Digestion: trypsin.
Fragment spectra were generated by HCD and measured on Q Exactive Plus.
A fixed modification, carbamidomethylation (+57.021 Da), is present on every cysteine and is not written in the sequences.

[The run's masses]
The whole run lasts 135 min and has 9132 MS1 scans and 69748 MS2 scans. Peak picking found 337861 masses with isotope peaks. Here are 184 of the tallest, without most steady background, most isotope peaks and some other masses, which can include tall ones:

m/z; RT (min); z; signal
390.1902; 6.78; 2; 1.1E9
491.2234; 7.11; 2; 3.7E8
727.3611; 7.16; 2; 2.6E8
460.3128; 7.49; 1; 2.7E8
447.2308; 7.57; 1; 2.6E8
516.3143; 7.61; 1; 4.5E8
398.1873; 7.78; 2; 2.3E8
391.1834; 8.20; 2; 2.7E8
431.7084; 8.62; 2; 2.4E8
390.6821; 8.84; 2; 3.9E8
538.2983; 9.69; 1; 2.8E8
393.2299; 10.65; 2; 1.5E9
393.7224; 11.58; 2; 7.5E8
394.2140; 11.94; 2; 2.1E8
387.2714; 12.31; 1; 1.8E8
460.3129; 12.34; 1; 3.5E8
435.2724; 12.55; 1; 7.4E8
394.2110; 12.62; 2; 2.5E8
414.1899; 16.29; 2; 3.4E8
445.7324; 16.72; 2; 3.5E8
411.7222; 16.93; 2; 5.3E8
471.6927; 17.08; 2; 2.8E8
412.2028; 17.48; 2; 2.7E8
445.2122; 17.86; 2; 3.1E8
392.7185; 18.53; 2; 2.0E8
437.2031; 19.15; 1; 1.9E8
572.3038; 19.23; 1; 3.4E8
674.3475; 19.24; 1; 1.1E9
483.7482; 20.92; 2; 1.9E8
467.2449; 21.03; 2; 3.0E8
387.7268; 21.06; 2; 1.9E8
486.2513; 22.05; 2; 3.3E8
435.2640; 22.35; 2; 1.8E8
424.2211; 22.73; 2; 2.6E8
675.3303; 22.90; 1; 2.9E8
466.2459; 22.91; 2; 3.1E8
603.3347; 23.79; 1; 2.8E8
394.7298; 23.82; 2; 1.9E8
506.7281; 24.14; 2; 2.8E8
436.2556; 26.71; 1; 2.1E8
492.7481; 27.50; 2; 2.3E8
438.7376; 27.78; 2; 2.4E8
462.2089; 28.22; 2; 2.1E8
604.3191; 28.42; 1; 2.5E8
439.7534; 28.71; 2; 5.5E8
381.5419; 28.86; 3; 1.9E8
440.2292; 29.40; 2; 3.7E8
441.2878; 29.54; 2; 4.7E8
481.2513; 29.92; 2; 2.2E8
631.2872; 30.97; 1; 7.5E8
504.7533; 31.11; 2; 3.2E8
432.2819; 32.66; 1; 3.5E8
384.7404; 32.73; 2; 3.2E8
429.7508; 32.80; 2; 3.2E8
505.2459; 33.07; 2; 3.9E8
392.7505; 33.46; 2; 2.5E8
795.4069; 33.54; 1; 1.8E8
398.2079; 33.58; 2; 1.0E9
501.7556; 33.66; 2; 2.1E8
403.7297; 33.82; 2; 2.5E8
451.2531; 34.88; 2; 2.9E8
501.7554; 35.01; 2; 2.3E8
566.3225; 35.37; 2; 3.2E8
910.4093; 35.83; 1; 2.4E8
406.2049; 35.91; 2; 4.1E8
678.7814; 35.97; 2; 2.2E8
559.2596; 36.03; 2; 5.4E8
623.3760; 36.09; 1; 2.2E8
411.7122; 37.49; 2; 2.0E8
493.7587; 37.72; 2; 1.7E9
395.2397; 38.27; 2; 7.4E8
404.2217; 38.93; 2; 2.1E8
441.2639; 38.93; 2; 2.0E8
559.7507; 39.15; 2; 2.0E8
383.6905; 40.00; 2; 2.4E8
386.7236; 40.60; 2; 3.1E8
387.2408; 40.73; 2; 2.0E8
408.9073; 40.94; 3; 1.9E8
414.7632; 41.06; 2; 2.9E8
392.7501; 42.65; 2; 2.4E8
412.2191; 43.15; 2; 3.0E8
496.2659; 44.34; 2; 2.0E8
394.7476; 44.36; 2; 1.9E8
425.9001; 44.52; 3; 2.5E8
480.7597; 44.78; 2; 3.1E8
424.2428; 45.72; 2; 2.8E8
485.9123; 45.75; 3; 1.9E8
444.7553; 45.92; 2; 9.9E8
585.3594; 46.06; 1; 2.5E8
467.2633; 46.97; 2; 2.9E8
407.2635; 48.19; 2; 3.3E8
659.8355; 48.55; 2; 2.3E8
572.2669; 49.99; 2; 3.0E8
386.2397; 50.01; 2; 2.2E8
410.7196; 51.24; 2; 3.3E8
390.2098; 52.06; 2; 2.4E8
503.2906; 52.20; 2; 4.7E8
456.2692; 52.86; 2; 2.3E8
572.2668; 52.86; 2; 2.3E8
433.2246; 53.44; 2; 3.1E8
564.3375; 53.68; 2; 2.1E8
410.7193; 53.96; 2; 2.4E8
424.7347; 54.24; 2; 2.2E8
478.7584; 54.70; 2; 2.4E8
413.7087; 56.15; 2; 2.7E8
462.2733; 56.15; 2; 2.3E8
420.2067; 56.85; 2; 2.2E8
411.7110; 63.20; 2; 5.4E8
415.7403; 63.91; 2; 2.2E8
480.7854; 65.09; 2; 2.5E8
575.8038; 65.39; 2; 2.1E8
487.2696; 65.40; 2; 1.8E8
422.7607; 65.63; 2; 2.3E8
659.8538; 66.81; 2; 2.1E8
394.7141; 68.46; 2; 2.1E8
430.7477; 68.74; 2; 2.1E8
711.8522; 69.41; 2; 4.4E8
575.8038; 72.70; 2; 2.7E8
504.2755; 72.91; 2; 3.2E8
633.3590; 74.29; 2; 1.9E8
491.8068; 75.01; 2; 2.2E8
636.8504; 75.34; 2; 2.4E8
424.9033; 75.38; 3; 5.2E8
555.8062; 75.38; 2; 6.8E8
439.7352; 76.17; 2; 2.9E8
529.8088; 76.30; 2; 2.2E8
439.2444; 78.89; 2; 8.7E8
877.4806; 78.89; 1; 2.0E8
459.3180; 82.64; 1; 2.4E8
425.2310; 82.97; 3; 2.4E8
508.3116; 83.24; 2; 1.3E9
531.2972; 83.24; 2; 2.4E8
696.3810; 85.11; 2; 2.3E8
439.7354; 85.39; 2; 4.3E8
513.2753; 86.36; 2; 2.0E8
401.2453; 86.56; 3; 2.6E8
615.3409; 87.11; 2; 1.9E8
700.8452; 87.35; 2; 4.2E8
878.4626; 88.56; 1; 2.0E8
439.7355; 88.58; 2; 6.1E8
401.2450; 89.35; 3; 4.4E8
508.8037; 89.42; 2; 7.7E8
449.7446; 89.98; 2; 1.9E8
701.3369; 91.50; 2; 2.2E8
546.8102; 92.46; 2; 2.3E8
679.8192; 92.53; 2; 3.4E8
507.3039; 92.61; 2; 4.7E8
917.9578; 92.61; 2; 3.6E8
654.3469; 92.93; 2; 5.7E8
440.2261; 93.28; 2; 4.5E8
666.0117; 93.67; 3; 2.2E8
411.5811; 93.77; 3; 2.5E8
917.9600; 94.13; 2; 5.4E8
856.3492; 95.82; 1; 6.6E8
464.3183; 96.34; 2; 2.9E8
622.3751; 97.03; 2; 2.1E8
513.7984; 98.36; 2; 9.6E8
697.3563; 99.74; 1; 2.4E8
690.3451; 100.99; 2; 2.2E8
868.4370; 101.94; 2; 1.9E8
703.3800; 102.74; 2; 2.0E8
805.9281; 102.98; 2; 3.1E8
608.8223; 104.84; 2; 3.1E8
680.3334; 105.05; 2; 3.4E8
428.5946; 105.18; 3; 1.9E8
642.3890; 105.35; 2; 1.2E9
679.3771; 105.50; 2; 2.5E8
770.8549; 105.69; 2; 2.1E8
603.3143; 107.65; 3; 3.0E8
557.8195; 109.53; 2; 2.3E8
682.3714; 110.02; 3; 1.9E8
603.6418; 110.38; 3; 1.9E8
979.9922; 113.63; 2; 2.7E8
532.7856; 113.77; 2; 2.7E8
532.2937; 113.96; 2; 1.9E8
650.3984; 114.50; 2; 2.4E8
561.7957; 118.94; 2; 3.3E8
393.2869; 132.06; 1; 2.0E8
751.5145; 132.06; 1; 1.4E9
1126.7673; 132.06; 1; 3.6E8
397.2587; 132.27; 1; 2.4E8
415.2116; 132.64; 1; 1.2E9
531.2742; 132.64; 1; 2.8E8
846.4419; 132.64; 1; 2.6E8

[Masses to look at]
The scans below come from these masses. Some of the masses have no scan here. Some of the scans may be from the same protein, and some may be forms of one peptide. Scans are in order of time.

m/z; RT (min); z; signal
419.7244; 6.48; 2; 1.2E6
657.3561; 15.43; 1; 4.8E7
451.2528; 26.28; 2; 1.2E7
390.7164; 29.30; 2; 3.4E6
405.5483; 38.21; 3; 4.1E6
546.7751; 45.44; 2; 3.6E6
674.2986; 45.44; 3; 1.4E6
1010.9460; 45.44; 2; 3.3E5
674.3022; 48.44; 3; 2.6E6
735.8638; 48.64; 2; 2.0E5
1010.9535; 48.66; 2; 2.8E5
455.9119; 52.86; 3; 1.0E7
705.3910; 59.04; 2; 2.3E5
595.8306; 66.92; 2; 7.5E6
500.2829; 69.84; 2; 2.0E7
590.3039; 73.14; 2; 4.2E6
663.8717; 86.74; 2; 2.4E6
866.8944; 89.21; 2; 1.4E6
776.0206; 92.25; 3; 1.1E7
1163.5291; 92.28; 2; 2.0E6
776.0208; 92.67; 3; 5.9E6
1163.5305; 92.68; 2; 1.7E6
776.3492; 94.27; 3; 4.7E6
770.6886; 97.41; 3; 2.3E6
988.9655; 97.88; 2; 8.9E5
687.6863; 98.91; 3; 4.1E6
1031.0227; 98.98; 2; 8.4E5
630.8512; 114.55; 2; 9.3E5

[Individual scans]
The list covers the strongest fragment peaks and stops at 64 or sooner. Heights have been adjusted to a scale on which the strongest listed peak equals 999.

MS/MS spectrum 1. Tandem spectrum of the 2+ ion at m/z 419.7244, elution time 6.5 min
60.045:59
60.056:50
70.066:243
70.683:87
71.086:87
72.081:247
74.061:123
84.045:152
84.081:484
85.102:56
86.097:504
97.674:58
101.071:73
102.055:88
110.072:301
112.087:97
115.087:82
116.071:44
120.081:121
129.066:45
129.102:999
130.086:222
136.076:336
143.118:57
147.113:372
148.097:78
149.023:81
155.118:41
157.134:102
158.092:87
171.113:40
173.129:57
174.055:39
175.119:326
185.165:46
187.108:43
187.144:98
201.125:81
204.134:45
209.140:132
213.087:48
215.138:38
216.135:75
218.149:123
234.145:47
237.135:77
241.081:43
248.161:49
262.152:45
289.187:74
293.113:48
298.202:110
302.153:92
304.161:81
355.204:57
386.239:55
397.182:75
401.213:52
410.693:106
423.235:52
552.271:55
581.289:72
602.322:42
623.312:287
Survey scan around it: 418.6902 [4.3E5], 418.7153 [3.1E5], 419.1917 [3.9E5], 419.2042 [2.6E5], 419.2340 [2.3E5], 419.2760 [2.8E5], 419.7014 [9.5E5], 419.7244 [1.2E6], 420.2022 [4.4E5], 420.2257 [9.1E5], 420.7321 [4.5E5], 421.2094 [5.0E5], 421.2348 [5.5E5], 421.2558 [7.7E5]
Ion assignments: 147.113 is y1 +K, 218.149 is y2 +A, 289.187 is y3 +A, 386.239 is y4 +P, 237.135 is b2 +HV, 129.102 is y1-H2O, 130.086 is y1-NH3, 201.125 is y2-NH3, 209.140 is a2, 70.066 is imm. P, 72.081 is imm. V, 74.061 is imm. T, 84.081 is imm. K-NH3, 110.072 is imm. H
Peptide: HVDTPAAK
Confidence: firm

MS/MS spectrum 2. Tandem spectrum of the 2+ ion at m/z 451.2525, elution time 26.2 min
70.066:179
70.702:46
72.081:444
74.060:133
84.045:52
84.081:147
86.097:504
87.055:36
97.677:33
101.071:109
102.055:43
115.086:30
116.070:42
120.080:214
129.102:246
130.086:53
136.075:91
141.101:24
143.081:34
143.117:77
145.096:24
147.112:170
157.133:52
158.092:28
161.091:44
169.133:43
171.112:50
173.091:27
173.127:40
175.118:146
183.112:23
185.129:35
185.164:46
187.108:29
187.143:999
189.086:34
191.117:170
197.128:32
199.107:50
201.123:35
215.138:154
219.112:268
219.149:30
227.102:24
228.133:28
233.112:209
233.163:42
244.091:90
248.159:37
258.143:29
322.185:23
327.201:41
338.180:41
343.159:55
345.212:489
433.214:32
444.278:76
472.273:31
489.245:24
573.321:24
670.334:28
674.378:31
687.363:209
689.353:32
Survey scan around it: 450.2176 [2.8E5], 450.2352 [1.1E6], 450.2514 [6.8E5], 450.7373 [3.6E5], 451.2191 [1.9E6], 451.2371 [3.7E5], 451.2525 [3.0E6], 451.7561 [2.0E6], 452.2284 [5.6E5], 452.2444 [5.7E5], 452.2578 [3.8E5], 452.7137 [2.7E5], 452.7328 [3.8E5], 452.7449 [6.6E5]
Ion assignments: 147.112 is y1 +K, 248.159 is y2 +T, 345.212 is y3 +P, 444.278 is y4 +V, 573.321 is y5 +E, 687.363 is y6 +N, 215.138 is b2 +TL, 129.102 is y1-H2O, 130.086 is y1-NH3, 327.201 is y3-H2O, 670.334 is y6-NH3, 197.128 is b2-H2O, 74.060 is a1, 187.143 is a2, 171.112 is int(PT-CO), 199.107 is int(PT), 228.133 is int(LN), 244.091 is int(NE), 343.159 is int(NEV), 70.066 is imm. P, 72.081 is imm. V, 84.045 is imm. E-H2O, 84.081 is imm. K-NH3, 86.097 is imm. L/I, 87.055 is imm. N, 102.055 is imm. E
Peptide: TLNEVPTK
Confidence: firm

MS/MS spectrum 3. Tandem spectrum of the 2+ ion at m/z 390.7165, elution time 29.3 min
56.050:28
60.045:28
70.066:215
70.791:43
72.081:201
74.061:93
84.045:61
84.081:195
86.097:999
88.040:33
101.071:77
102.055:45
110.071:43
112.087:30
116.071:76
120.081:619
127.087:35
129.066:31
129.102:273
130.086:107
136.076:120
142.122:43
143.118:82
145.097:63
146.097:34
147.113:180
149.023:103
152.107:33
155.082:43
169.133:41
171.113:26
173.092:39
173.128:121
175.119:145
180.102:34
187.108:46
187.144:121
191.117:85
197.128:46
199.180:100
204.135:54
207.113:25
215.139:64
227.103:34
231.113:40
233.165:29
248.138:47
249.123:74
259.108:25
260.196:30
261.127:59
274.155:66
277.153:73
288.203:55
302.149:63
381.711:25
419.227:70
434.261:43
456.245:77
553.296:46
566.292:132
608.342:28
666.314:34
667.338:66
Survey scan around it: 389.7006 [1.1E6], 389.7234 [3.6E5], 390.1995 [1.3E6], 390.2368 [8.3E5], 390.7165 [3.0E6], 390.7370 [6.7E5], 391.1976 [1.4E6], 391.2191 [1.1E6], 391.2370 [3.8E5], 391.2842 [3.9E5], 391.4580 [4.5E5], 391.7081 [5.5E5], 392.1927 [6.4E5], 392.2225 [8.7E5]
Ion assignments: 147.113 is y1 +K, 566.292 is y5, 667.338 is y6 +T, 215.139 is b2 +LT, 419.227 is b4 +FG, 129.102 is y1-H2O, 130.086 is y1-NH3, 197.128 is b2-H2O, 187.144 is a2, 381.711 is precursor-H2O++, 231.113 is int(TF-H2O), 249.123 is int(TF), 74.061 is imm. T, 84.081 is imm. K-NH3, 86.097 is imm. L/I, 120.081 is imm. F
Peptide: LTFGTNK
Confidence: tentative

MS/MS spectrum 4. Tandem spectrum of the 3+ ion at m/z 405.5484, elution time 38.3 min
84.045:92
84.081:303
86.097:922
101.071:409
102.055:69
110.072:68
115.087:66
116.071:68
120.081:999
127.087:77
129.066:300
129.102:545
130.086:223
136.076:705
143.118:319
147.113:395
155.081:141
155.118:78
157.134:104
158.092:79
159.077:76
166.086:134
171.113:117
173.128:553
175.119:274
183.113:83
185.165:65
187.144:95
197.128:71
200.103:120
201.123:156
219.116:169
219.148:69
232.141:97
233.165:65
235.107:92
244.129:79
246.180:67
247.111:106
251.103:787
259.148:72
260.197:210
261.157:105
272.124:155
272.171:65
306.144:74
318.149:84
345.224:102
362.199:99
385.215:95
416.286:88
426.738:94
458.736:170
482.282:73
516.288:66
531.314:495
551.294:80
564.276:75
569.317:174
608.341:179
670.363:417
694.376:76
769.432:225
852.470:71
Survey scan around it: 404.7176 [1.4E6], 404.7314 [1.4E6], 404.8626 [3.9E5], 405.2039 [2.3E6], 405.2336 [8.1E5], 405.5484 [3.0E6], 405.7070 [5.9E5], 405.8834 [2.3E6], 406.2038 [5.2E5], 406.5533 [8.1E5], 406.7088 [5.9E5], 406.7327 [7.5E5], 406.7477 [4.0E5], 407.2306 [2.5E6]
Ion assignments: 175.119 is y1 +R, 232.141 is y2 +G, 345.224 is y3 +L, 482.282 is y4 +H, 569.317 is y5 +S, 670.363 is y6 +T, 769.432 is y7 +V, 385.215 is y7++, 458.736 is y8++ +M[Oxidation], 129.066 is b2 +GA, 200.103 is b3 +A, 158.092 is y1-NH3, 852.470 is y8-CH4SO, 426.738 is y8-CH4SO++, 101.071 is a2, 318.149 is int(AVM[Oxidation]), 86.097 is imm. L/I, 110.072 is imm. H
Peptide: GAAVM[Oxidation]VTSHLGR
Confidence: firm

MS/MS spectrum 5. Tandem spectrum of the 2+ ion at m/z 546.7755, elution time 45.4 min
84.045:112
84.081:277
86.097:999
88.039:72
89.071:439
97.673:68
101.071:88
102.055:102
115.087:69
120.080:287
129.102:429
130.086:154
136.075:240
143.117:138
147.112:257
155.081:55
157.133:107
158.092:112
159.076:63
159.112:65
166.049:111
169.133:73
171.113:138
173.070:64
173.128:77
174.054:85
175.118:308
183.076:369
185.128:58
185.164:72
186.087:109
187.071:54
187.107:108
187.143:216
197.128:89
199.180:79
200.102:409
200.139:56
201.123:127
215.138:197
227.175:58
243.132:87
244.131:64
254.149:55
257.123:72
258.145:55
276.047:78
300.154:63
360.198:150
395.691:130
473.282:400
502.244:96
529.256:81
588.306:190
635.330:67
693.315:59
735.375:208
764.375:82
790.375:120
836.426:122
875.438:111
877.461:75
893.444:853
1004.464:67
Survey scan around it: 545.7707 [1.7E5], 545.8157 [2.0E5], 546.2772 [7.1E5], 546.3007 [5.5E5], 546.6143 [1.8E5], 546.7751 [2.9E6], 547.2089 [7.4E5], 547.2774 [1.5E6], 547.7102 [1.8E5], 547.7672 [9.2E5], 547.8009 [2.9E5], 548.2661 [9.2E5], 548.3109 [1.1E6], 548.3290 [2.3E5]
Ion assignments: 175.118 is y1 +R, 360.198 is y3 +GQ, 473.282 is y4 +L, 588.306 is y5 +D, 735.375 is y6 +F, 836.426 is y7 +T, 893.444 is y8 +G, 200.102 is b2 +AQ, 257.123 is b3 +G, 790.375 is b8, 158.092 is y1-NH3, 875.438 is y8-H2O, 502.244 is y9-H2O++, 183.076 is b2-NH3, 143.117 is int(LG-CO), 159.076 is int(GT), 171.113 is int(LG), 186.087 is int(QG), 84.045 is imm. Q-NH3, 86.097 is imm. L/I, 88.039 is imm. D, 101.071 is imm. Q, 120.080 is imm. F
Peptide: AQGTFDLGQR
Confidence: firm

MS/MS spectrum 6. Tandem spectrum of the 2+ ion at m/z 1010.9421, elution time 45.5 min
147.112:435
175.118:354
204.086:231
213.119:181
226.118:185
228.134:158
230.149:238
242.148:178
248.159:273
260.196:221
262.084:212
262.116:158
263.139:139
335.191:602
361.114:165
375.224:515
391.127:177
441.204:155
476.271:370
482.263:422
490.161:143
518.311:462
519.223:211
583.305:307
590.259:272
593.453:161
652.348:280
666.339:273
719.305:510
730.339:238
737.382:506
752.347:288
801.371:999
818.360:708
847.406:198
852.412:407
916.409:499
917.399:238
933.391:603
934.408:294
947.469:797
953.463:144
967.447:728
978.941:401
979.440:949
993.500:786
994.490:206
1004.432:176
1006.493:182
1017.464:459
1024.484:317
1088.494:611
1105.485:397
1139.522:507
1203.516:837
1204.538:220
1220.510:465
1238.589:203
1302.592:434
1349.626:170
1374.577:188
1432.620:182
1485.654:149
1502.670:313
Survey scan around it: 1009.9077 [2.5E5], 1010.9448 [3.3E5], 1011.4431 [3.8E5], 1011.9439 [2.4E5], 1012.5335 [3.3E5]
Ion assignments: 147.112 is y1 +K, 248.159 is y2 +T, 335.191 is y3 +S, 482.263 is y4 +F, 583.305 is y5 +T, 730.339 is y6 +M[Oxidation], 801.371 is y7 +A, 916.409 is y8 +D, 1017.464 is y9 +T, 1088.494 is y10 +A, 1203.516 is y11 +D, 1302.592 is y12 +V, 1502.670 is y14 +AE, 230.149 is b2 +KT, 519.223 is b4 +CE, 590.259 is b5 +A, 719.305 is b6 +E, 818.360 is b7 +V, 933.391 is b8 +D, 1004.432 is b9 +A, 1105.485 is b10 +T, 1220.510 is b11 +D, 737.382 is y7-CH4SO, 852.412 is y8-CH4SO, 1139.522 is y11-CH4SO, 1238.589 is y12-CH4SO, 1485.654 is y14-NH3, 213.119 is b2-NH3, 1374.577 is b13-CH4SO, 978.941 is precursor-CH4SO++, 262.084 is int(TC), 361.114 is int(CEA), 391.127 is int(TCE), 490.161 is int(CEAE)
Peptide: KTCEAEVDATDAM[Oxidation]TFSTK
Confidence: firm

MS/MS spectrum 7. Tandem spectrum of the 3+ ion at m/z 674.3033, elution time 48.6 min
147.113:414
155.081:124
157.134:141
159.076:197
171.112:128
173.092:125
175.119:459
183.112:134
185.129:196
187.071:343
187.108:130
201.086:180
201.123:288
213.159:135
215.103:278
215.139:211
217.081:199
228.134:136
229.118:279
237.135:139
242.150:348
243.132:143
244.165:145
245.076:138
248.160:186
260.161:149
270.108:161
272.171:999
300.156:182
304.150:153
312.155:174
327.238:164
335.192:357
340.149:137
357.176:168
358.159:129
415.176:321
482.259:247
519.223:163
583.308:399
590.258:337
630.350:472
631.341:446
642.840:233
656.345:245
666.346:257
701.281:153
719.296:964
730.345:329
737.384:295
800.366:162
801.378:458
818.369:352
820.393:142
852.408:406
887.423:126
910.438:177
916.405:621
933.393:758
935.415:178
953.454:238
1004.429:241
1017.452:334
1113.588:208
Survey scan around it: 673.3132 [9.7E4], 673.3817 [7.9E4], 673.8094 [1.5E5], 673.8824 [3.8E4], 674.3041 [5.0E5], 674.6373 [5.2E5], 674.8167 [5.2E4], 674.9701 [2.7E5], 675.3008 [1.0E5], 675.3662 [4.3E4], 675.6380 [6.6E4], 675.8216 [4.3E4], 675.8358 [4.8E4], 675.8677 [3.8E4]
The same neutral mass as scan 6, in a different charge state, but 3 min later. Recurring here: scan 6's y2, y3, y4, y5, y6, y7, y8 and y9.
Ion assignments: 147.113 is y1 +K, 248.160 is y2 +T, 335.192 is y3 +S, 482.259 is y4 +F, 583.308 is y5 +T, 730.345 is y6 +M[Oxidation], 801.378 is y7 +A, 916.405 is y8 +D, 1017.452 is y9 +T, 519.223 is b4, 590.258 is b5 +A, 719.296 is b6 +E, 818.369 is b7 +V, 933.393 is b8 +D, 1004.429 is b9 +A, 666.346 is y6-CH4SO, 737.384 is y7-CH4SO, 852.408 is y8-CH4SO, 953.454 is y9-CH4SO, 701.281 is b6-H2O, 800.366 is b7-H2O, 300.156 is int(AEV)
Peptide: KTCEAEVDATDAM[Oxidation]TFSTK
Confidence: firm

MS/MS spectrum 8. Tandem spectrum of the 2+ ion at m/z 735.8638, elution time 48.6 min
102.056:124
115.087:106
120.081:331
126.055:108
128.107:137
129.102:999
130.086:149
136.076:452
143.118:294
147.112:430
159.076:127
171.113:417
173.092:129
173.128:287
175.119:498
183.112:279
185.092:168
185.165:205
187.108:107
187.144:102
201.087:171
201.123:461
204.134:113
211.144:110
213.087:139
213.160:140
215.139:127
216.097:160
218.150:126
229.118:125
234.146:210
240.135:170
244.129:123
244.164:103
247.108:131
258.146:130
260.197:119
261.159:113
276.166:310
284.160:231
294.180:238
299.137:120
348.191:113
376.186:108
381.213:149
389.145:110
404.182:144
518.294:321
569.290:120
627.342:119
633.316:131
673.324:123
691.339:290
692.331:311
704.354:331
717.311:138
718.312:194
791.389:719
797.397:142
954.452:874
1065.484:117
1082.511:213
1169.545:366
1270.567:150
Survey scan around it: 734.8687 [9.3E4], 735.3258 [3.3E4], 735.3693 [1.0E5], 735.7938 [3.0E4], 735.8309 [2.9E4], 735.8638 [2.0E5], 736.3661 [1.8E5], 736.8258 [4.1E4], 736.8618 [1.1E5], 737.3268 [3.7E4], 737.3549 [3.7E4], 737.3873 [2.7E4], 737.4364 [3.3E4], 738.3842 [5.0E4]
Ion assignments: 175.119 is y1 +R, 276.166 is y2 +T, 518.294 is y4 +LE, 633.316 is y5 +D, 704.354 is y6 +A, 791.389 is y7 +S, 954.452 is y8 +Y, 1082.511 is y9 +Q, 1169.545 is y10 +S, 201.123 is b2 +VT, 1065.484 is y9-NH3, 183.112 is b2-H2O, 284.160 is b3-H2O, 173.128 is a2, 102.056 is imm. E, 136.076 is imm. Y
Peptide: VTTSQYSADLETR
Confidence: good

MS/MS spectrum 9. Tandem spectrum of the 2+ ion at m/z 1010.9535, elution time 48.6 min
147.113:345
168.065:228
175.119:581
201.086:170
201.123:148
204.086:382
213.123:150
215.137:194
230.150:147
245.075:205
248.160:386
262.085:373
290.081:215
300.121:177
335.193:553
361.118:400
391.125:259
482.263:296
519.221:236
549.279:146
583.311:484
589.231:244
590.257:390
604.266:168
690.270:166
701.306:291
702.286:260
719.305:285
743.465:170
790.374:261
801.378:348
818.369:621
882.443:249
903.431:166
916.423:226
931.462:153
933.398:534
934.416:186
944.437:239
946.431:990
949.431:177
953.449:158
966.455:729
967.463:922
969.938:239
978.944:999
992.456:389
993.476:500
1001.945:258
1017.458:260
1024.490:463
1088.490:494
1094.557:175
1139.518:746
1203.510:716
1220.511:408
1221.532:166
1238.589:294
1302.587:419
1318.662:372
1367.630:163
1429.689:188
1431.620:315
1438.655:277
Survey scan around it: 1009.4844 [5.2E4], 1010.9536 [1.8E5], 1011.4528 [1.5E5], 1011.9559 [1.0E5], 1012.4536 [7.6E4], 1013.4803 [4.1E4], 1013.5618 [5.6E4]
The same neutral mass as scan 7, at another charge and at about the same time. The peaks in common include that scan's y1, y2, y3, y4, y5, y7, y8 and y9.
Ion assignments: 147.113 is y1 +K, 248.160 is y2 +T, 335.193 is y3 +S, 482.263 is y4 +F, 583.311 is y5 +T, 801.378 is y7 +AM[Oxidation], 916.423 is y8 +D, 1017.458 is y9 +T, 1088.490 is y10 +A, 1203.510 is y11 +D, 1302.587 is y12 +V, 1431.620 is y13 +E, 230.150 is b2 +KT, 519.221 is b4 +CE, 590.257 is b5 +A, 719.305 is b6 +E, 818.369 is b7 +V, 933.398 is b8 +D, 1220.511 is b11 +ATD, 1024.490 is y10-CH4SO, 1139.518 is y11-CH4SO, 1238.589 is y12-CH4SO, 1367.630 is y13-CH4SO, 213.123 is b2-NH3, 702.286 is b6-NH3, 790.374 is a7, 978.944 is precursor-CH4SO++, 1001.945 is precursor-H2O++, 361.118 is int(CEA), 391.125 is int(TCE)
Peptide: KTCEAEVDATDAM[Oxidation]TFSTK
Confidence: good

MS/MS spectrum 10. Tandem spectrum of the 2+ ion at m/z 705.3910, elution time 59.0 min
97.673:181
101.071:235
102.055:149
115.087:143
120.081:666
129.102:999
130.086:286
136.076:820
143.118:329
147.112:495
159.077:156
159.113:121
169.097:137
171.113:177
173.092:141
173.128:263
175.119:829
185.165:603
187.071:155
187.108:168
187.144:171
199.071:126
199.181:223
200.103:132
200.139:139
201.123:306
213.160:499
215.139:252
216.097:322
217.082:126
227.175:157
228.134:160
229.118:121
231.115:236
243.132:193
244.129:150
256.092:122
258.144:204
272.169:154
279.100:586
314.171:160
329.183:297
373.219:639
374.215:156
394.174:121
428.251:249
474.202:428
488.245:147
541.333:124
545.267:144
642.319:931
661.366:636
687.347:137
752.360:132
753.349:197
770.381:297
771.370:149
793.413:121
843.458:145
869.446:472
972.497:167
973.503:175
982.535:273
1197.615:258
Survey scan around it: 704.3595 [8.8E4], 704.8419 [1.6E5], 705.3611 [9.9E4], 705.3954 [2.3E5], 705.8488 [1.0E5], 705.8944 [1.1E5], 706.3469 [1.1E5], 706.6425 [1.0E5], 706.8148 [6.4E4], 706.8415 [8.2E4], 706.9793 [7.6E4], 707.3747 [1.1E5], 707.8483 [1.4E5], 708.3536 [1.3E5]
Ion assignments: 175.119 is y1 +R, 272.169 is y2 +P, 373.219 is y3 +T, 488.245 is y4 +D, 545.267 is y5 +G, 642.319 is y6 +P, 770.381 is y7 +Q, 869.446 is y8 +V, 982.535 is y9 +L, 1197.615 is y11 +SQ, 213.160 is b2 +IV, 428.251 is b4 +SQ, 541.333 is b5 +L, 753.349 is y7-NH3, 185.165 is a2, 329.183 is int(SQL), 101.071 is imm. Q
Peptide: IVSQLVQPGDTPR
Confidence: firm

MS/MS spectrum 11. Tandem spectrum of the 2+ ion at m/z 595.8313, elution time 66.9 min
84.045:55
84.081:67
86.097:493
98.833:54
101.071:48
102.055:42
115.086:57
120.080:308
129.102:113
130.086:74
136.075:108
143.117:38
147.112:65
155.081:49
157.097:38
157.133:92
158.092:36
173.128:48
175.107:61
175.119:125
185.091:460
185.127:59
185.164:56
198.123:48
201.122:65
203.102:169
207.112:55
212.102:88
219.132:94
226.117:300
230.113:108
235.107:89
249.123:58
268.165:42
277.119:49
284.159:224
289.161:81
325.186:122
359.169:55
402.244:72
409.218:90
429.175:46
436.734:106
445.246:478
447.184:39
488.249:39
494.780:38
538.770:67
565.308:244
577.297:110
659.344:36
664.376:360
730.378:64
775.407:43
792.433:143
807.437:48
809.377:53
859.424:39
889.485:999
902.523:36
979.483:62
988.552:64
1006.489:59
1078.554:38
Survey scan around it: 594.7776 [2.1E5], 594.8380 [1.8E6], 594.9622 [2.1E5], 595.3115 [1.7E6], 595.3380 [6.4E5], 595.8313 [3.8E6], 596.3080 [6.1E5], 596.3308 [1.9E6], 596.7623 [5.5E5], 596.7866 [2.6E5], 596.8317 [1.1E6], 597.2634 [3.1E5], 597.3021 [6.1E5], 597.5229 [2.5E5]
Ion assignments: 175.119 is y1 +R, 289.161 is y3 +GG, 402.244 is y4 +I, 565.308 is y5 +Y, 664.376 is y6 +V, 792.433 is y7 +Q, 889.485 is y8 +P, 445.246 is y8++, 988.552 is y9 +V, 494.780 is y9++, 203.102 is b2 +TT, 158.092 is y1-NH3, 775.407 is y7-NH3, 436.734 is y8-NH3++, 185.091 is b2-H2O, 284.159 is b3-H2O, 175.107 is a2, 173.128 is int(TV-CO), 198.123 is int(PQ-CO), 201.122 is int(TV), 226.117 is int(PQ), 325.186 is int(VPQ), 488.249 is int(PQVY), 84.045 is imm. Q-NH3, 86.097 is imm. L/I, 101.071 is imm. Q, 136.075 is imm. Y
Peptide: TTVPQVYIGGR
Confidence: firm

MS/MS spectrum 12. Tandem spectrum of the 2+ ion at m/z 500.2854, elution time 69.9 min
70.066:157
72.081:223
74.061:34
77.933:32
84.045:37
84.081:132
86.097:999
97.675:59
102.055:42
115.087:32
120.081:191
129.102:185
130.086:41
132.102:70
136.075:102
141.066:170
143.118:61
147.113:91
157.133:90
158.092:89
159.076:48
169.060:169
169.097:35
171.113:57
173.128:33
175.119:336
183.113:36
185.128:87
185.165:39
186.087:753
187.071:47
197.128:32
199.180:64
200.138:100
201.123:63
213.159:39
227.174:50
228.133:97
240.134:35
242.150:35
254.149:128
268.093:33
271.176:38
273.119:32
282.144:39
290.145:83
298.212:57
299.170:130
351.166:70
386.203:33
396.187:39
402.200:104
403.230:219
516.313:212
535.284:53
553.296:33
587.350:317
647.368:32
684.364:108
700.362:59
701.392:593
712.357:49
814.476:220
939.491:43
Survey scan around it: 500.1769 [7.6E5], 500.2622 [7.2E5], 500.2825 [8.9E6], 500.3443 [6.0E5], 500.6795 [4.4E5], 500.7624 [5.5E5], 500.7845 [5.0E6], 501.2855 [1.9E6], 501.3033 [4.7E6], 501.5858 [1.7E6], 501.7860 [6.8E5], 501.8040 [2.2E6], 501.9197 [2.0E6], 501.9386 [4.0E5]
Ion assignments: 175.119 is y1 +R, 290.145 is y2 +D, 403.230 is y3 +L, 516.313 is y4 +L, 587.350 is y5 +A, 701.392 is y6 +N, 814.476 is y7 +I, 186.087 is b2 +AN, 299.170 is b3 +I, 273.119 is y2-NH3, 386.203 is y3-NH3, 684.364 is y6-NH3, 169.060 is b2-NH3, 282.144 is b3-NH3, 396.187 is b4-NH3, 158.092 is a2, 271.176 is a3, 157.133 is int(AL-CO), 185.128 is int(AL), 199.180 is int(LL-CO), 200.138 is int(NI-CO), 227.174 is int(LL), 228.133 is int(NI), 298.212 is int(ALL), 86.097 is imm. L/I
Peptide: ANINALLDR
Confidence: good

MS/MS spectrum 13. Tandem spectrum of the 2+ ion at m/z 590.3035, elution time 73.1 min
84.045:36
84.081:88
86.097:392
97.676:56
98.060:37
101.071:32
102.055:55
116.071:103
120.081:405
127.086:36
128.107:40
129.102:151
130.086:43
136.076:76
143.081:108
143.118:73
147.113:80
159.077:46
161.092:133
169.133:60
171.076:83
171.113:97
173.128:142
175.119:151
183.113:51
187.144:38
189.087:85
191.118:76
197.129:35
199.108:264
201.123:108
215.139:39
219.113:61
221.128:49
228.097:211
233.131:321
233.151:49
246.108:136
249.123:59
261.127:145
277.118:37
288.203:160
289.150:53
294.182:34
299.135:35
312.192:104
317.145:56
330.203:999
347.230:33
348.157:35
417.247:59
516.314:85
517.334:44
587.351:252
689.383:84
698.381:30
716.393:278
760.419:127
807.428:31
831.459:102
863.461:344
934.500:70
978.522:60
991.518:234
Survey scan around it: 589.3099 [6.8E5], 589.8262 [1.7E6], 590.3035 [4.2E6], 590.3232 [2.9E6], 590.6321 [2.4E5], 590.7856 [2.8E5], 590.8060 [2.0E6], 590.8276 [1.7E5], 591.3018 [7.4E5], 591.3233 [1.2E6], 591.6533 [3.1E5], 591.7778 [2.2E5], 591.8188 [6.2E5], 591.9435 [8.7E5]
Ion assignments: 175.119 is y1 +R, 288.203 is y2 +L, 417.247 is y3 +E, 516.314 is y4 +V, 587.351 is y5 +A, 294.182 is y5++, 716.393 is y6 +E, 863.461 is y7 +F, 934.500 is y8 +A, 991.518 is y9 +G, 189.087 is b2 +ST, 246.108 is b3 +G, 317.145 is b4 +A, 698.381 is y6-H2O, 171.076 is b2-H2O, 228.097 is b3-H2O, 299.135 is b4-H2O, 161.092 is a2, 289.150 is a4, 143.118 is int(AV-CO), 159.077 is int(TG), 171.113 is int(AV), 191.118 is int(AF-CO), 219.113 is int(AF), 249.123 is int(FE-CO), 277.118 is int(FE), 348.157 is int(AFE), 84.045 is imm. E-H2O, 86.097 is imm. L/I, 102.055 is imm. E, 120.081 is imm. F
Peptide: STGAFEAVELR
Confidence: firm

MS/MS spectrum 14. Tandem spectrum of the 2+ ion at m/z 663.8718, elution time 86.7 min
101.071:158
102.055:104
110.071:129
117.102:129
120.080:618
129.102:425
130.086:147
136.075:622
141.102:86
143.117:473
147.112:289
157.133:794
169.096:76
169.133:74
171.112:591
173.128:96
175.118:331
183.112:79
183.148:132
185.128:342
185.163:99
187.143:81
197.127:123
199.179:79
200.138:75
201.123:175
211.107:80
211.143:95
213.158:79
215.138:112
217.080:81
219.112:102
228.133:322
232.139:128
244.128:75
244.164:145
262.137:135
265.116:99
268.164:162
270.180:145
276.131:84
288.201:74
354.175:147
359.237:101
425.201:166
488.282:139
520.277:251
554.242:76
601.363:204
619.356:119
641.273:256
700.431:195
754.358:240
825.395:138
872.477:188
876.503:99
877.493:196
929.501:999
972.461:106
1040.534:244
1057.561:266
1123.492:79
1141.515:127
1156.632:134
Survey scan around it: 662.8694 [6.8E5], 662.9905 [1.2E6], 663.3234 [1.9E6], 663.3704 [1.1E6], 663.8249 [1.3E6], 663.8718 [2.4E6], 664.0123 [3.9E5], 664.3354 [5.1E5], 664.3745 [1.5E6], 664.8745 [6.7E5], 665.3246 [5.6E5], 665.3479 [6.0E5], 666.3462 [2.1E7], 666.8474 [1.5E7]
Ion assignments: 175.118 is y1 +R, 288.201 is y2 +L, 359.237 is y3 +A, 488.282 is y4 +E, 601.363 is y5 +I, 700.431 is y6 +V, 872.477 is y8 +GD, 929.501 is y9 +G, 1057.561 is y10 +Q, 1156.632 is y11 +V, 171.112 is b2 +AV, 270.180 is b3 +V, 1040.534 is y10-NH3, 520.277 is y10-H2O++, 143.117 is a2, 101.071 is imm. Q, 102.055 is imm. E
Peptide: AVVQGGDVIEALR
Confidence: firm

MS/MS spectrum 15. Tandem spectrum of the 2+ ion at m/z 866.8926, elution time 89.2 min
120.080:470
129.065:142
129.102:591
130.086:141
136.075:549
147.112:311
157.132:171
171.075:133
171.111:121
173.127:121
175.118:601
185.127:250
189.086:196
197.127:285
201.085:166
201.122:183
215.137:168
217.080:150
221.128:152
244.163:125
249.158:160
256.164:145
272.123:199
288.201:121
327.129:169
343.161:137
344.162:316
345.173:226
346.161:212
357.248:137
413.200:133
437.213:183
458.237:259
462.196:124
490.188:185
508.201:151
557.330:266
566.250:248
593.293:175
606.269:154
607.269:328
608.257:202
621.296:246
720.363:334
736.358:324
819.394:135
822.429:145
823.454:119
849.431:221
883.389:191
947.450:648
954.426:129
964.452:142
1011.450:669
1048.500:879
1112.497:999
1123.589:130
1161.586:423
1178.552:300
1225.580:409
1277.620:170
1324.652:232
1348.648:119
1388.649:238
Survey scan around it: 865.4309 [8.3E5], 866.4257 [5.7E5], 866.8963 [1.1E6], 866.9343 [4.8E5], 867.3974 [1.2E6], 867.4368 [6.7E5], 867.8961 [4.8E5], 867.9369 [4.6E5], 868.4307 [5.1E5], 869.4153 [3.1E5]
Ion assignments: 175.118 is y1 +R, 437.213 is y3 +FD, 566.250 is y4 +E, 736.358 is y6 +GI, 883.389 is y7 +M[Oxidation], 954.426 is y8 +A, 1011.450 is y9 +G, 1112.497 is y10 +T, 1225.580 is y11 +L, 1388.649 is y12 +Y, 129.065 is b2 +AG, 508.201 is b5 +DTY, 819.394 is y7-CH4SO, 947.450 is y9-CH4SO, 1048.500 is y10-CH4SO, 1161.586 is y11-CH4SO, 1324.652 is y12-CH4SO, 327.129 is b4-H2O, 490.188 is b5-H2O, 120.080 is imm. F, 136.075 is imm. Y
Peptide: AGDTYLTGAM[Oxidation]GIEFDR
Confidence: firm

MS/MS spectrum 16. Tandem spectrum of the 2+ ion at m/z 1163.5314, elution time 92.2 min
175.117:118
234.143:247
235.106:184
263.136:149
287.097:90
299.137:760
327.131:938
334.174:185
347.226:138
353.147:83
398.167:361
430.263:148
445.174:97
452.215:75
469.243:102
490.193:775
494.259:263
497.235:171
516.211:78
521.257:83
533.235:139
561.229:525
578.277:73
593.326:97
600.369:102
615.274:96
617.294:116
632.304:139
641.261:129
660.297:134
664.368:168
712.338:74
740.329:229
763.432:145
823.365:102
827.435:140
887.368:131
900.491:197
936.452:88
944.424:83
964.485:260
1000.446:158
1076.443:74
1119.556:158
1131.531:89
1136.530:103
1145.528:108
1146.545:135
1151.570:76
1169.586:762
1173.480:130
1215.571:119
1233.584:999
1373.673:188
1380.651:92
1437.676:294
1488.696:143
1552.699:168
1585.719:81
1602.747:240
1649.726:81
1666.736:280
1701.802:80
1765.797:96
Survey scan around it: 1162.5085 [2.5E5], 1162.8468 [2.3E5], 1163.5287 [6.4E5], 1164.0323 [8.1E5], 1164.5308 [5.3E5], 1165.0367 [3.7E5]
Ion assignments: 234.143 is y2 +SK, 347.226 is y3 +I, 494.259 is y4 +M[Oxidation], 593.326 is y5 +V, 664.368 is y6 +A, 964.485 is y8 +HY, 1136.530 is y10 +GD, 1233.584 is y11 +P, 617.294 is y11++, 1380.651 is y12 +F, 1437.676 is y13 +G, 1552.699 is y14 +D, 1666.736 is y15 +N, 1765.797 is y16 +V, 327.131 is b2 +YY, 490.193 is b3 +Y, 561.229 is b4 +A, 660.297 is b5 +V, 430.263 is y4-CH4SO, 600.369 is y6-CH4SO, 763.432 is y7-CH4SO, 900.491 is y8-CH4SO, 1169.586 is y11-CH4SO, 1215.571 is y11-H2O, 1373.673 is y13-CH4SO, 1488.696 is y14-CH4SO, 1602.747 is y15-CH4SO, 1649.726 is y15-NH3, 1701.802 is y16-CH4SO, 1173.480 is b10-NH3, 299.137 is a2, 533.235 is a4, 632.304 is a5, 235.106 is int(YA), 287.097 is int(NDG), 334.174 is int(YAV), 398.167 is int(YYA), 497.235 is int(YYAV), 641.261 is int(PGDHYA)
Peptide: YYYAVNDGFPGDHYAVM[Oxidation]ISK
Confidence: firm

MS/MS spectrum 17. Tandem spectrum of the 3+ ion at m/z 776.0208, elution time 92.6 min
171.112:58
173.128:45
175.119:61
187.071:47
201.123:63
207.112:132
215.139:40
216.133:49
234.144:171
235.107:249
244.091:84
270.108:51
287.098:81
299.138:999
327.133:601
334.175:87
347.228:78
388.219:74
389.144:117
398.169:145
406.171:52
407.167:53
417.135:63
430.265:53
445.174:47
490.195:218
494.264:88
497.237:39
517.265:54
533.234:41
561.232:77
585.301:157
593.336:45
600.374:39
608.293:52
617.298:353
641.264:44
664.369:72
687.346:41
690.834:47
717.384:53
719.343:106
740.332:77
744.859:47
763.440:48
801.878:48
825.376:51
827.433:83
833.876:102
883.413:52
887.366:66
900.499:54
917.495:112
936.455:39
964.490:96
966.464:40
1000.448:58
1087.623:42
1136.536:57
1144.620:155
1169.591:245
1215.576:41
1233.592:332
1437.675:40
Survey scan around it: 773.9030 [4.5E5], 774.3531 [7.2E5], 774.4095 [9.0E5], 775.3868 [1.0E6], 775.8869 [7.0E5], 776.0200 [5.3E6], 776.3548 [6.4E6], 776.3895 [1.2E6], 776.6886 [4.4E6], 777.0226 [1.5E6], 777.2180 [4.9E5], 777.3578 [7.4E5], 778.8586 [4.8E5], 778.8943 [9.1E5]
The same neutral mass as scan 16, in a different charge state and at about the same time. The peaks in common include scan 16's y4, y5, y6, y8, y10, y11, y11++ and y13.
Ion assignments: 234.144 is y2 +SK, 347.228 is y3 +I, 494.264 is y4 +M[Oxidation], 593.336 is y5 +V, 664.369 is y6 +A, 827.433 is y7 +Y, 964.490 is y8 +H, 1136.536 is y10 +GD, 1233.592 is y11 +P, 617.298 is y11++, 690.834 is y12++ +F, 1437.675 is y13 +G, 719.343 is y13++, 833.876 is y15++ +ND, 883.413 is y16++ +V, 327.133 is b2 +YY, 490.195 is b3 +Y, 561.232 is b4 +A, 216.133 is y2-H2O, 430.265 is y4-CH4SO, 600.374 is y6-CH4SO, 1169.591 is y11-CH4SO, 1215.576 is y11-H2O, 585.301 is y11-CH4SO++, 608.293 is y11-H2O++, 687.346 is y13-CH4SO++, 801.878 is y15-CH4SO++, 299.138 is a2, 533.234 is a4, 171.112 is int(AV), 173.128 is int(IS-CO), 201.123 is int(IS), 207.112 is int(YA-CO), 235.107 is int(YA), 270.108 is int(PGD), 287.098 is int(NDG), 334.175 is int(YAV), 398.169 is int(YYA), 407.167 is int(PGDH), 497.237 is int(YYAV), 641.264 is int(PGDHYA)
Peptide: YYYAVNDGFPGDHYAVM[Oxidation]ISK
Confidence: firm

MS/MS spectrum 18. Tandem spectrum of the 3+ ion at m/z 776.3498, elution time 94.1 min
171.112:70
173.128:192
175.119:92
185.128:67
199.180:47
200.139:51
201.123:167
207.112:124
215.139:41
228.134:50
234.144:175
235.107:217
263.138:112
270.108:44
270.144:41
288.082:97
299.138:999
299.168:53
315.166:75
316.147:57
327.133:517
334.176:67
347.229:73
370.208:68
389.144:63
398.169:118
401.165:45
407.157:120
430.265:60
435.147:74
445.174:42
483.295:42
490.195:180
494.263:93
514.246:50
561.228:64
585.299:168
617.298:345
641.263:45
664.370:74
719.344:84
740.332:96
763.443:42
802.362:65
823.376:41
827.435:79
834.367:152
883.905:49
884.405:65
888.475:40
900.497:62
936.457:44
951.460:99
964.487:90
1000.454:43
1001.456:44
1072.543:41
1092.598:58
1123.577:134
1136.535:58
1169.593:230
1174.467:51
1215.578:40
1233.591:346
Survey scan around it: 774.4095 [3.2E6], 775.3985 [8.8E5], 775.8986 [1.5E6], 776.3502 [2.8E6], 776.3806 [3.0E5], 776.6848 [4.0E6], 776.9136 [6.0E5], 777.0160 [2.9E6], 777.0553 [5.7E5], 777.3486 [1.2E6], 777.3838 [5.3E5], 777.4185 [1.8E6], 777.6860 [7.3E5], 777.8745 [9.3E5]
Against scan 16, this peptide measures about 0.98 Da heavier. Recurring here: that scan's y2, y3, y4, y6, y8, y10, y11 and y11++.
Ion assignments: 234.144 is y2 +SK, 347.229 is y3 +I, 494.263 is y4 +M[Oxidation], 664.370 is y6 +AV, 827.435 is y7 +Y, 964.487 is y8 +H, 1136.535 is y10 +GD, 1233.591 is y11 +P, 617.298 is y11++, 719.344 is y13++ +GF, 834.367 is y15++ +N[Deamidated]D, 883.905 is y16++ +V, 327.133 is b2 +YY, 490.195 is b3 +Y, 561.228 is b4 +A, 430.265 is y4-CH4SO, 900.497 is y8-CH4SO, 1072.543 is y10-CH4SO, 1169.593 is y11-CH4SO, 1215.578 is y11-H2O, 585.299 is y11-CH4SO++, 1174.467 is b10-NH3, 299.138 is a2, 171.112 is int(AV), 173.128 is int(IS-CO), 201.123 is int(IS), 207.112 is int(YA-CO), 235.107 is int(YA), 270.108 is int(PGD), 288.082 is int(N[Deamidated]DG), 334.176 is int(YAV), 398.169 is int(YYA), 401.165 is int(AVN[Deamidated]D), 435.147 is int(N[Deamidated]DGF), 641.263 is int(PGDHYA), 884.405 is y16++ M+1
Peptide: YYYAVN[Deamidated]DGFPGDHYAVM[Oxidation]ISK
Confidence: good

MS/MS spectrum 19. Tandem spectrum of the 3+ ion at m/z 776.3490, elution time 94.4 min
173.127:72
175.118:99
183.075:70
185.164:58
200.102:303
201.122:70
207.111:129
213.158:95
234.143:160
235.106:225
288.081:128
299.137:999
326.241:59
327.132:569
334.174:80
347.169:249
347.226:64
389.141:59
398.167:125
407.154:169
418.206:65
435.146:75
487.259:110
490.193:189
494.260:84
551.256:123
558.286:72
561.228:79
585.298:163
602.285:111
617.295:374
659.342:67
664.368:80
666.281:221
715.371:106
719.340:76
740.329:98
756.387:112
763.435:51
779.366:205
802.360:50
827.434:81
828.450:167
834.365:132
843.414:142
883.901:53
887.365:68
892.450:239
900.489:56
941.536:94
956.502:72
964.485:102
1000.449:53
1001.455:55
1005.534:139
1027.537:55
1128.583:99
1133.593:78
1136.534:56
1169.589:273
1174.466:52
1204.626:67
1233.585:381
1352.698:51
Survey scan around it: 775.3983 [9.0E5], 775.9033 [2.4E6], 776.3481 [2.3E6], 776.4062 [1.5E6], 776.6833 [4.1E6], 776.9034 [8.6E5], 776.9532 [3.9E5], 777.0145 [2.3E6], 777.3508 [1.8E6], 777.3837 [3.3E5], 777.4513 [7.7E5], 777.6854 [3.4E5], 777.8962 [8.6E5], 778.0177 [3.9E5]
The same precursor as scan 18 and at about the same time. Recurring here: scan 18's y7, y8, y10, y11, y11++, y13++, y15++ and y16++.
Ion assignments: 234.143 is y2 +SK, 347.226 is y3 +I, 494.260 is y4 +M[Oxidation], 664.368 is y6 +AV, 827.434 is y7 +Y, 964.485 is y8 +H, 1136.534 is y10 +GD, 1233.585 is y11 +P, 617.295 is y11++, 719.340 is y13++ +GF, 834.365 is y15++ +N[Deamidated]D, 883.901 is y16++ +V, 327.132 is b2 +YY, 490.193 is b3 +Y, 561.228 is b4 +A, 900.489 is y8-CH4SO, 1169.589 is y11-CH4SO, 585.298 is y11-CH4SO++, 1174.466 is b10-NH3, 299.137 is a2, 288.081 is int(N[Deamidated]DG), 334.174 is int(YAV), 398.167 is int(YYA), 435.146 is int(N[Deamidated]DGF)
Peptide: YYYAVN[Deamidated]DGFPGDHYAVM[Oxidation]ISK
Confidence: good

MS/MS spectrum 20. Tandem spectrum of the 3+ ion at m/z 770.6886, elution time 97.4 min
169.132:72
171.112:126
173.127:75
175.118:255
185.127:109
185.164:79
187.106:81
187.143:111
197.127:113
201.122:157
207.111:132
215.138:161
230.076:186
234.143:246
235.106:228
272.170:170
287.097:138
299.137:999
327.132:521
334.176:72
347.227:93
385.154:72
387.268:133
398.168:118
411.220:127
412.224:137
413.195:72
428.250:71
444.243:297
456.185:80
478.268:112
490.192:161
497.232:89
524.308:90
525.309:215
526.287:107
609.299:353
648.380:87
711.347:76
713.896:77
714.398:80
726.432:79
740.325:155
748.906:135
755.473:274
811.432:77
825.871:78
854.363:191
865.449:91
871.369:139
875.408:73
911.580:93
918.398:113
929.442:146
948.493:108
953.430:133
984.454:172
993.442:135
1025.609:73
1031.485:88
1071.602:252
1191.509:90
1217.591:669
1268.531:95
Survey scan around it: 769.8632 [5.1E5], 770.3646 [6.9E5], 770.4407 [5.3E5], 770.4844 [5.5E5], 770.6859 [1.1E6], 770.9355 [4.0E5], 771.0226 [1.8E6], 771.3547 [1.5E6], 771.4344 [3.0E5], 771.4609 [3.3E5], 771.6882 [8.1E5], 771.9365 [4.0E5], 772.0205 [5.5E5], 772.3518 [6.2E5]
Compared with scan 17, the neutral mass is about 16.00 Da lighter. Shared peaks include that scan's b2, b3, y2 and y3. Shifted by that mass: that scan's y4 to 478.268, y6 to 648.380, y7 to 811.432, y8 to 948.493, y11 to 1217.591.
Ion assignments: 234.143 is y2 +SK, 347.227 is y3 +I, 478.268 is y4 +M, 648.380 is y6 +AV, 811.432 is y7 +Y, 948.493 is y8 +H, 1217.591 is y11 +PGD, 609.299 is y11++, 711.347 is y13++ +GF, 825.871 is y15++ +ND, 875.408 is y16++ +V, 327.132 is b2 +YY, 490.192 is b3 +Y, 871.369 is b7-H2O, 299.137 is a2, 287.097 is int(NDG), 334.176 is int(YAV), 398.168 is int(YYA), 497.232 is int(YYAV)
Peptide: YYYAVNDGFPGDHYAVMISK
Confidence: firm

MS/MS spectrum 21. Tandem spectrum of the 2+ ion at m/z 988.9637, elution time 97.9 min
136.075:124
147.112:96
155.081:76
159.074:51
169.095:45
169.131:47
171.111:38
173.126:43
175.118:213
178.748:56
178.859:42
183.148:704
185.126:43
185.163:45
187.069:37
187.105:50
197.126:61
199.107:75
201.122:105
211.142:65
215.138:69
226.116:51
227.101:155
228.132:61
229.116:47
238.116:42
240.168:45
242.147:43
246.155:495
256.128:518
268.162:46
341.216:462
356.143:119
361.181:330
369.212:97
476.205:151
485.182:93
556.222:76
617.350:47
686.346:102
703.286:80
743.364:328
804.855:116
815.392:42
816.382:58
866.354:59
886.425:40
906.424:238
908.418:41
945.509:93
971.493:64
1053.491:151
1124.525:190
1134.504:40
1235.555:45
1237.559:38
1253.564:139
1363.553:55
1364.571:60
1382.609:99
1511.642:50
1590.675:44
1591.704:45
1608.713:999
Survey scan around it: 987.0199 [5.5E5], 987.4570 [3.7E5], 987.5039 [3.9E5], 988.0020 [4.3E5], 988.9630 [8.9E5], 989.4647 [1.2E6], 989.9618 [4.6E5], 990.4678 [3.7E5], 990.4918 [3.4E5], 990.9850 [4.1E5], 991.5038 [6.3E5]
Ion assignments: 175.118 is y1 +R, 246.155 is y2 +A, 361.181 is y3 +N[Deamidated], 476.205 is y4 +N[Deamidated], 686.346 is y6 +PL, 743.364 is y7 +G, 906.424 is y8 +Y, 1053.491 is y9 +F, 1124.525 is y10 +A, 1253.564 is y11 +E, 1382.609 is y12 +E, 1511.642 is y13 +E, 1608.713 is y14 +P, 804.855 is y14++, 159.074 is b2 +TG, 256.128 is b3 +P, 369.212 is b4 +I, 1235.555 is y11-H2O, 1590.675 is y14-H2O, 1591.704 is y14-NH3, 238.116 is b3-H2O, 228.132 is a3, 341.216 is a4, 155.081 is int(GP), 183.148 is int(PI-CO), 187.069 is int(N[Deamidated]A), 199.107 is int(PE-CO), 201.122 is int(LN[Deamidated]-CO), 211.142 is int(PI), 227.101 is int(PE), 229.116 is int(LN[Deamidated]), 268.162 is int(GPI), 356.143 is int(PEE), 485.182 is int(PEEE), 556.222 is int(PEEEA), 703.286 is int(PEEEAF), 136.075 is imm. Y
Peptide: TGPIPEEEAFYGPLN[Deamidated]N[Deamidated]AR
Confidence: firm

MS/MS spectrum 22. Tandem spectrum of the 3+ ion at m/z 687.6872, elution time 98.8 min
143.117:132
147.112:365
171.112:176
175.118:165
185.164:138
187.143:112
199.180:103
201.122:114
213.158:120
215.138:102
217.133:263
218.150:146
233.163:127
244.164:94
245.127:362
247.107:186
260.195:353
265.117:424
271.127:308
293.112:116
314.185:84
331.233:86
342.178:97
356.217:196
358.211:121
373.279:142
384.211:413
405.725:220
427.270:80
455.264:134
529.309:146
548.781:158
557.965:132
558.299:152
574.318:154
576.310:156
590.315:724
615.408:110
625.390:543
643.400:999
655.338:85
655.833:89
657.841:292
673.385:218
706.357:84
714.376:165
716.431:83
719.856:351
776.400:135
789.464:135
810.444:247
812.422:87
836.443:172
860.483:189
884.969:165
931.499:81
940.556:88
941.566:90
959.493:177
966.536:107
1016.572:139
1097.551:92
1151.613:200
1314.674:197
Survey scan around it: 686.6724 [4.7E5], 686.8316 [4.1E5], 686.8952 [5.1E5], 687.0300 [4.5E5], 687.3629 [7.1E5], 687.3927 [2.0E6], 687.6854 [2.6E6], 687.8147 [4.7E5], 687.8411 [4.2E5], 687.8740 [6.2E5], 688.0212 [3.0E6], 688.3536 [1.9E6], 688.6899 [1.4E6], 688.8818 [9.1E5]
Ion assignments: 147.112 is y1 +K, 218.150 is y2 +A, 331.233 is y3 +L, 574.318 is y5 +NE, 673.385 is y6 +V, 810.444 is y7 +H, 405.725 is y7++, 455.264 is y8++ +V, 966.536 is y9 +G, 1151.613 is y12 +GGA, 576.310 is y12++, 1314.674 is y13 +Y, 657.841 is y13++, 714.376 is y14++ +I, 836.443 is y16++ +PF, 557.965 is y16+++, 884.969 is y17++ +P, 590.315 is y17+++, 293.112 is b2 +EY, 201.122 is y2-NH3, 265.117 is a2, 342.178 is int(PPF), 358.211 is int(PFI), 558.299 is y16+++ M+1
Peptide: EYPPFIYGGAGVHVNELAK
Confidence: firm

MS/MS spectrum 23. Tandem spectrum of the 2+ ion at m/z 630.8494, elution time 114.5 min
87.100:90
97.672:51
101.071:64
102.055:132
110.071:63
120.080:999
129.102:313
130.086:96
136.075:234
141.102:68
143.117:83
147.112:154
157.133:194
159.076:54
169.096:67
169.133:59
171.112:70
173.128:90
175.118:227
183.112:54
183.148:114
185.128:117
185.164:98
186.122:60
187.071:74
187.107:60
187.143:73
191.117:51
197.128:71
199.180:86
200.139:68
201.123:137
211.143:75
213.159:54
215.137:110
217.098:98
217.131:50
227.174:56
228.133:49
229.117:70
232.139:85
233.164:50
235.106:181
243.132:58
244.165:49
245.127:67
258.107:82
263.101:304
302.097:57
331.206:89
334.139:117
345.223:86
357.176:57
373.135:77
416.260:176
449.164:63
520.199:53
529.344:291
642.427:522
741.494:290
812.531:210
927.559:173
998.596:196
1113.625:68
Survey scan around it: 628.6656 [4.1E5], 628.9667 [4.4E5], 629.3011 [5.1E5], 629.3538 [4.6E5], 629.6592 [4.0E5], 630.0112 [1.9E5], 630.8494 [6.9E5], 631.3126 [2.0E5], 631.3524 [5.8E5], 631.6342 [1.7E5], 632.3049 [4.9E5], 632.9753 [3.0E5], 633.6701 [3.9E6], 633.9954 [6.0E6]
Ion assignments: 175.118 is y1 +R, 232.139 is y2 +G, 345.223 is y3 +I, 416.260 is y4 +A, 529.344 is y5 +L, 642.427 is y6 +L, 741.494 is y7 +V, 812.531 is y8 +A, 927.559 is y9 +D, 998.596 is y10 +A, 1113.625 is y11 +D, 263.101 is b2 +FD, 334.139 is b3 +A, 449.164 is b4 +D, 520.199 is b5 +A, 235.106 is a2, 143.117 is int(AV-CO), 157.133 is int(LA-CO), 159.076 is int(DA-CO), 171.112 is int(AV), 185.128 is int(LA), 185.164 is int(VL-CO), 187.071 is int(DA), 199.180 is int(LL-CO), 213.159 is int(VL), 227.174 is int(LL), 258.107 is int(ADA), 302.097 is int(DAD), 357.176 is int(ADAV), 373.135 is int(DADA), 120.080 is imm. F
Peptide: FDADAVLLAIGR
Confidence: firm

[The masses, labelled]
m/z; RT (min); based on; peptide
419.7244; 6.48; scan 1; HVDTPAAK
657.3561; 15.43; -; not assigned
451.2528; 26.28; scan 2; TLNEVPTK
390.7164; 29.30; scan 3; LTFGTNK (uncertain)
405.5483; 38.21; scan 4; GAAVM[Oxidation]VTSHLGR
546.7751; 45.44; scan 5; AQGTFDLGQR
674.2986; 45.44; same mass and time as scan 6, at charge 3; KTCEAEVDATDAM[Oxidation]TFSTK
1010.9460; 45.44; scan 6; KTCEAEVDATDAM[Oxidation]TFSTK
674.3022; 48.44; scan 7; KTCEAEVDATDAM[Oxidation]TFSTK
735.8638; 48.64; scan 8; VTTSQYSADLETR
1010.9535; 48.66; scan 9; KTCEAEVDATDAM[Oxidation]TFSTK
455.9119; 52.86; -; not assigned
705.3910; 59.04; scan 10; IVSQLVQPGDTPR
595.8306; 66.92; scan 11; TTVPQVYIGGR
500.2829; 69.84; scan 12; ANINALLDR
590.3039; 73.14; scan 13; STGAFEAVELR
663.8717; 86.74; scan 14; AVVQGGDVIEALR
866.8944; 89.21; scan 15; AGDTYLTGAM[Oxidation]GIEFDR
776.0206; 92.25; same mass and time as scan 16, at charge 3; YYYAVNDGFPGDHYAVM[Oxidation]ISK
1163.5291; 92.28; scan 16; YYYAVNDGFPGDHYAVM[Oxidation]ISK
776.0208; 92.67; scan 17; YYYAVNDGFPGDHYAVM[Oxidation]ISK
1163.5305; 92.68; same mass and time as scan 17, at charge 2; YYYAVNDGFPGDHYAVM[Oxidation]ISK
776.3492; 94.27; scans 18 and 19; YYYAVN[Deamidated]DGFPGDHYAVM[Oxidation]ISK
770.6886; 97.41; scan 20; YYYAVNDGFPGDHYAVMISK
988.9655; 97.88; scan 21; TGPIPEEEAFYGPLN[Deamidated]N[Deamidated]AR
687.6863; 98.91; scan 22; EYPPFIYGGAGVHVNELAK
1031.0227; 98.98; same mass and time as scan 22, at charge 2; EYPPFIYGGAGVHVNELAK
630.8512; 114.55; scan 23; FDADAVLLAIGR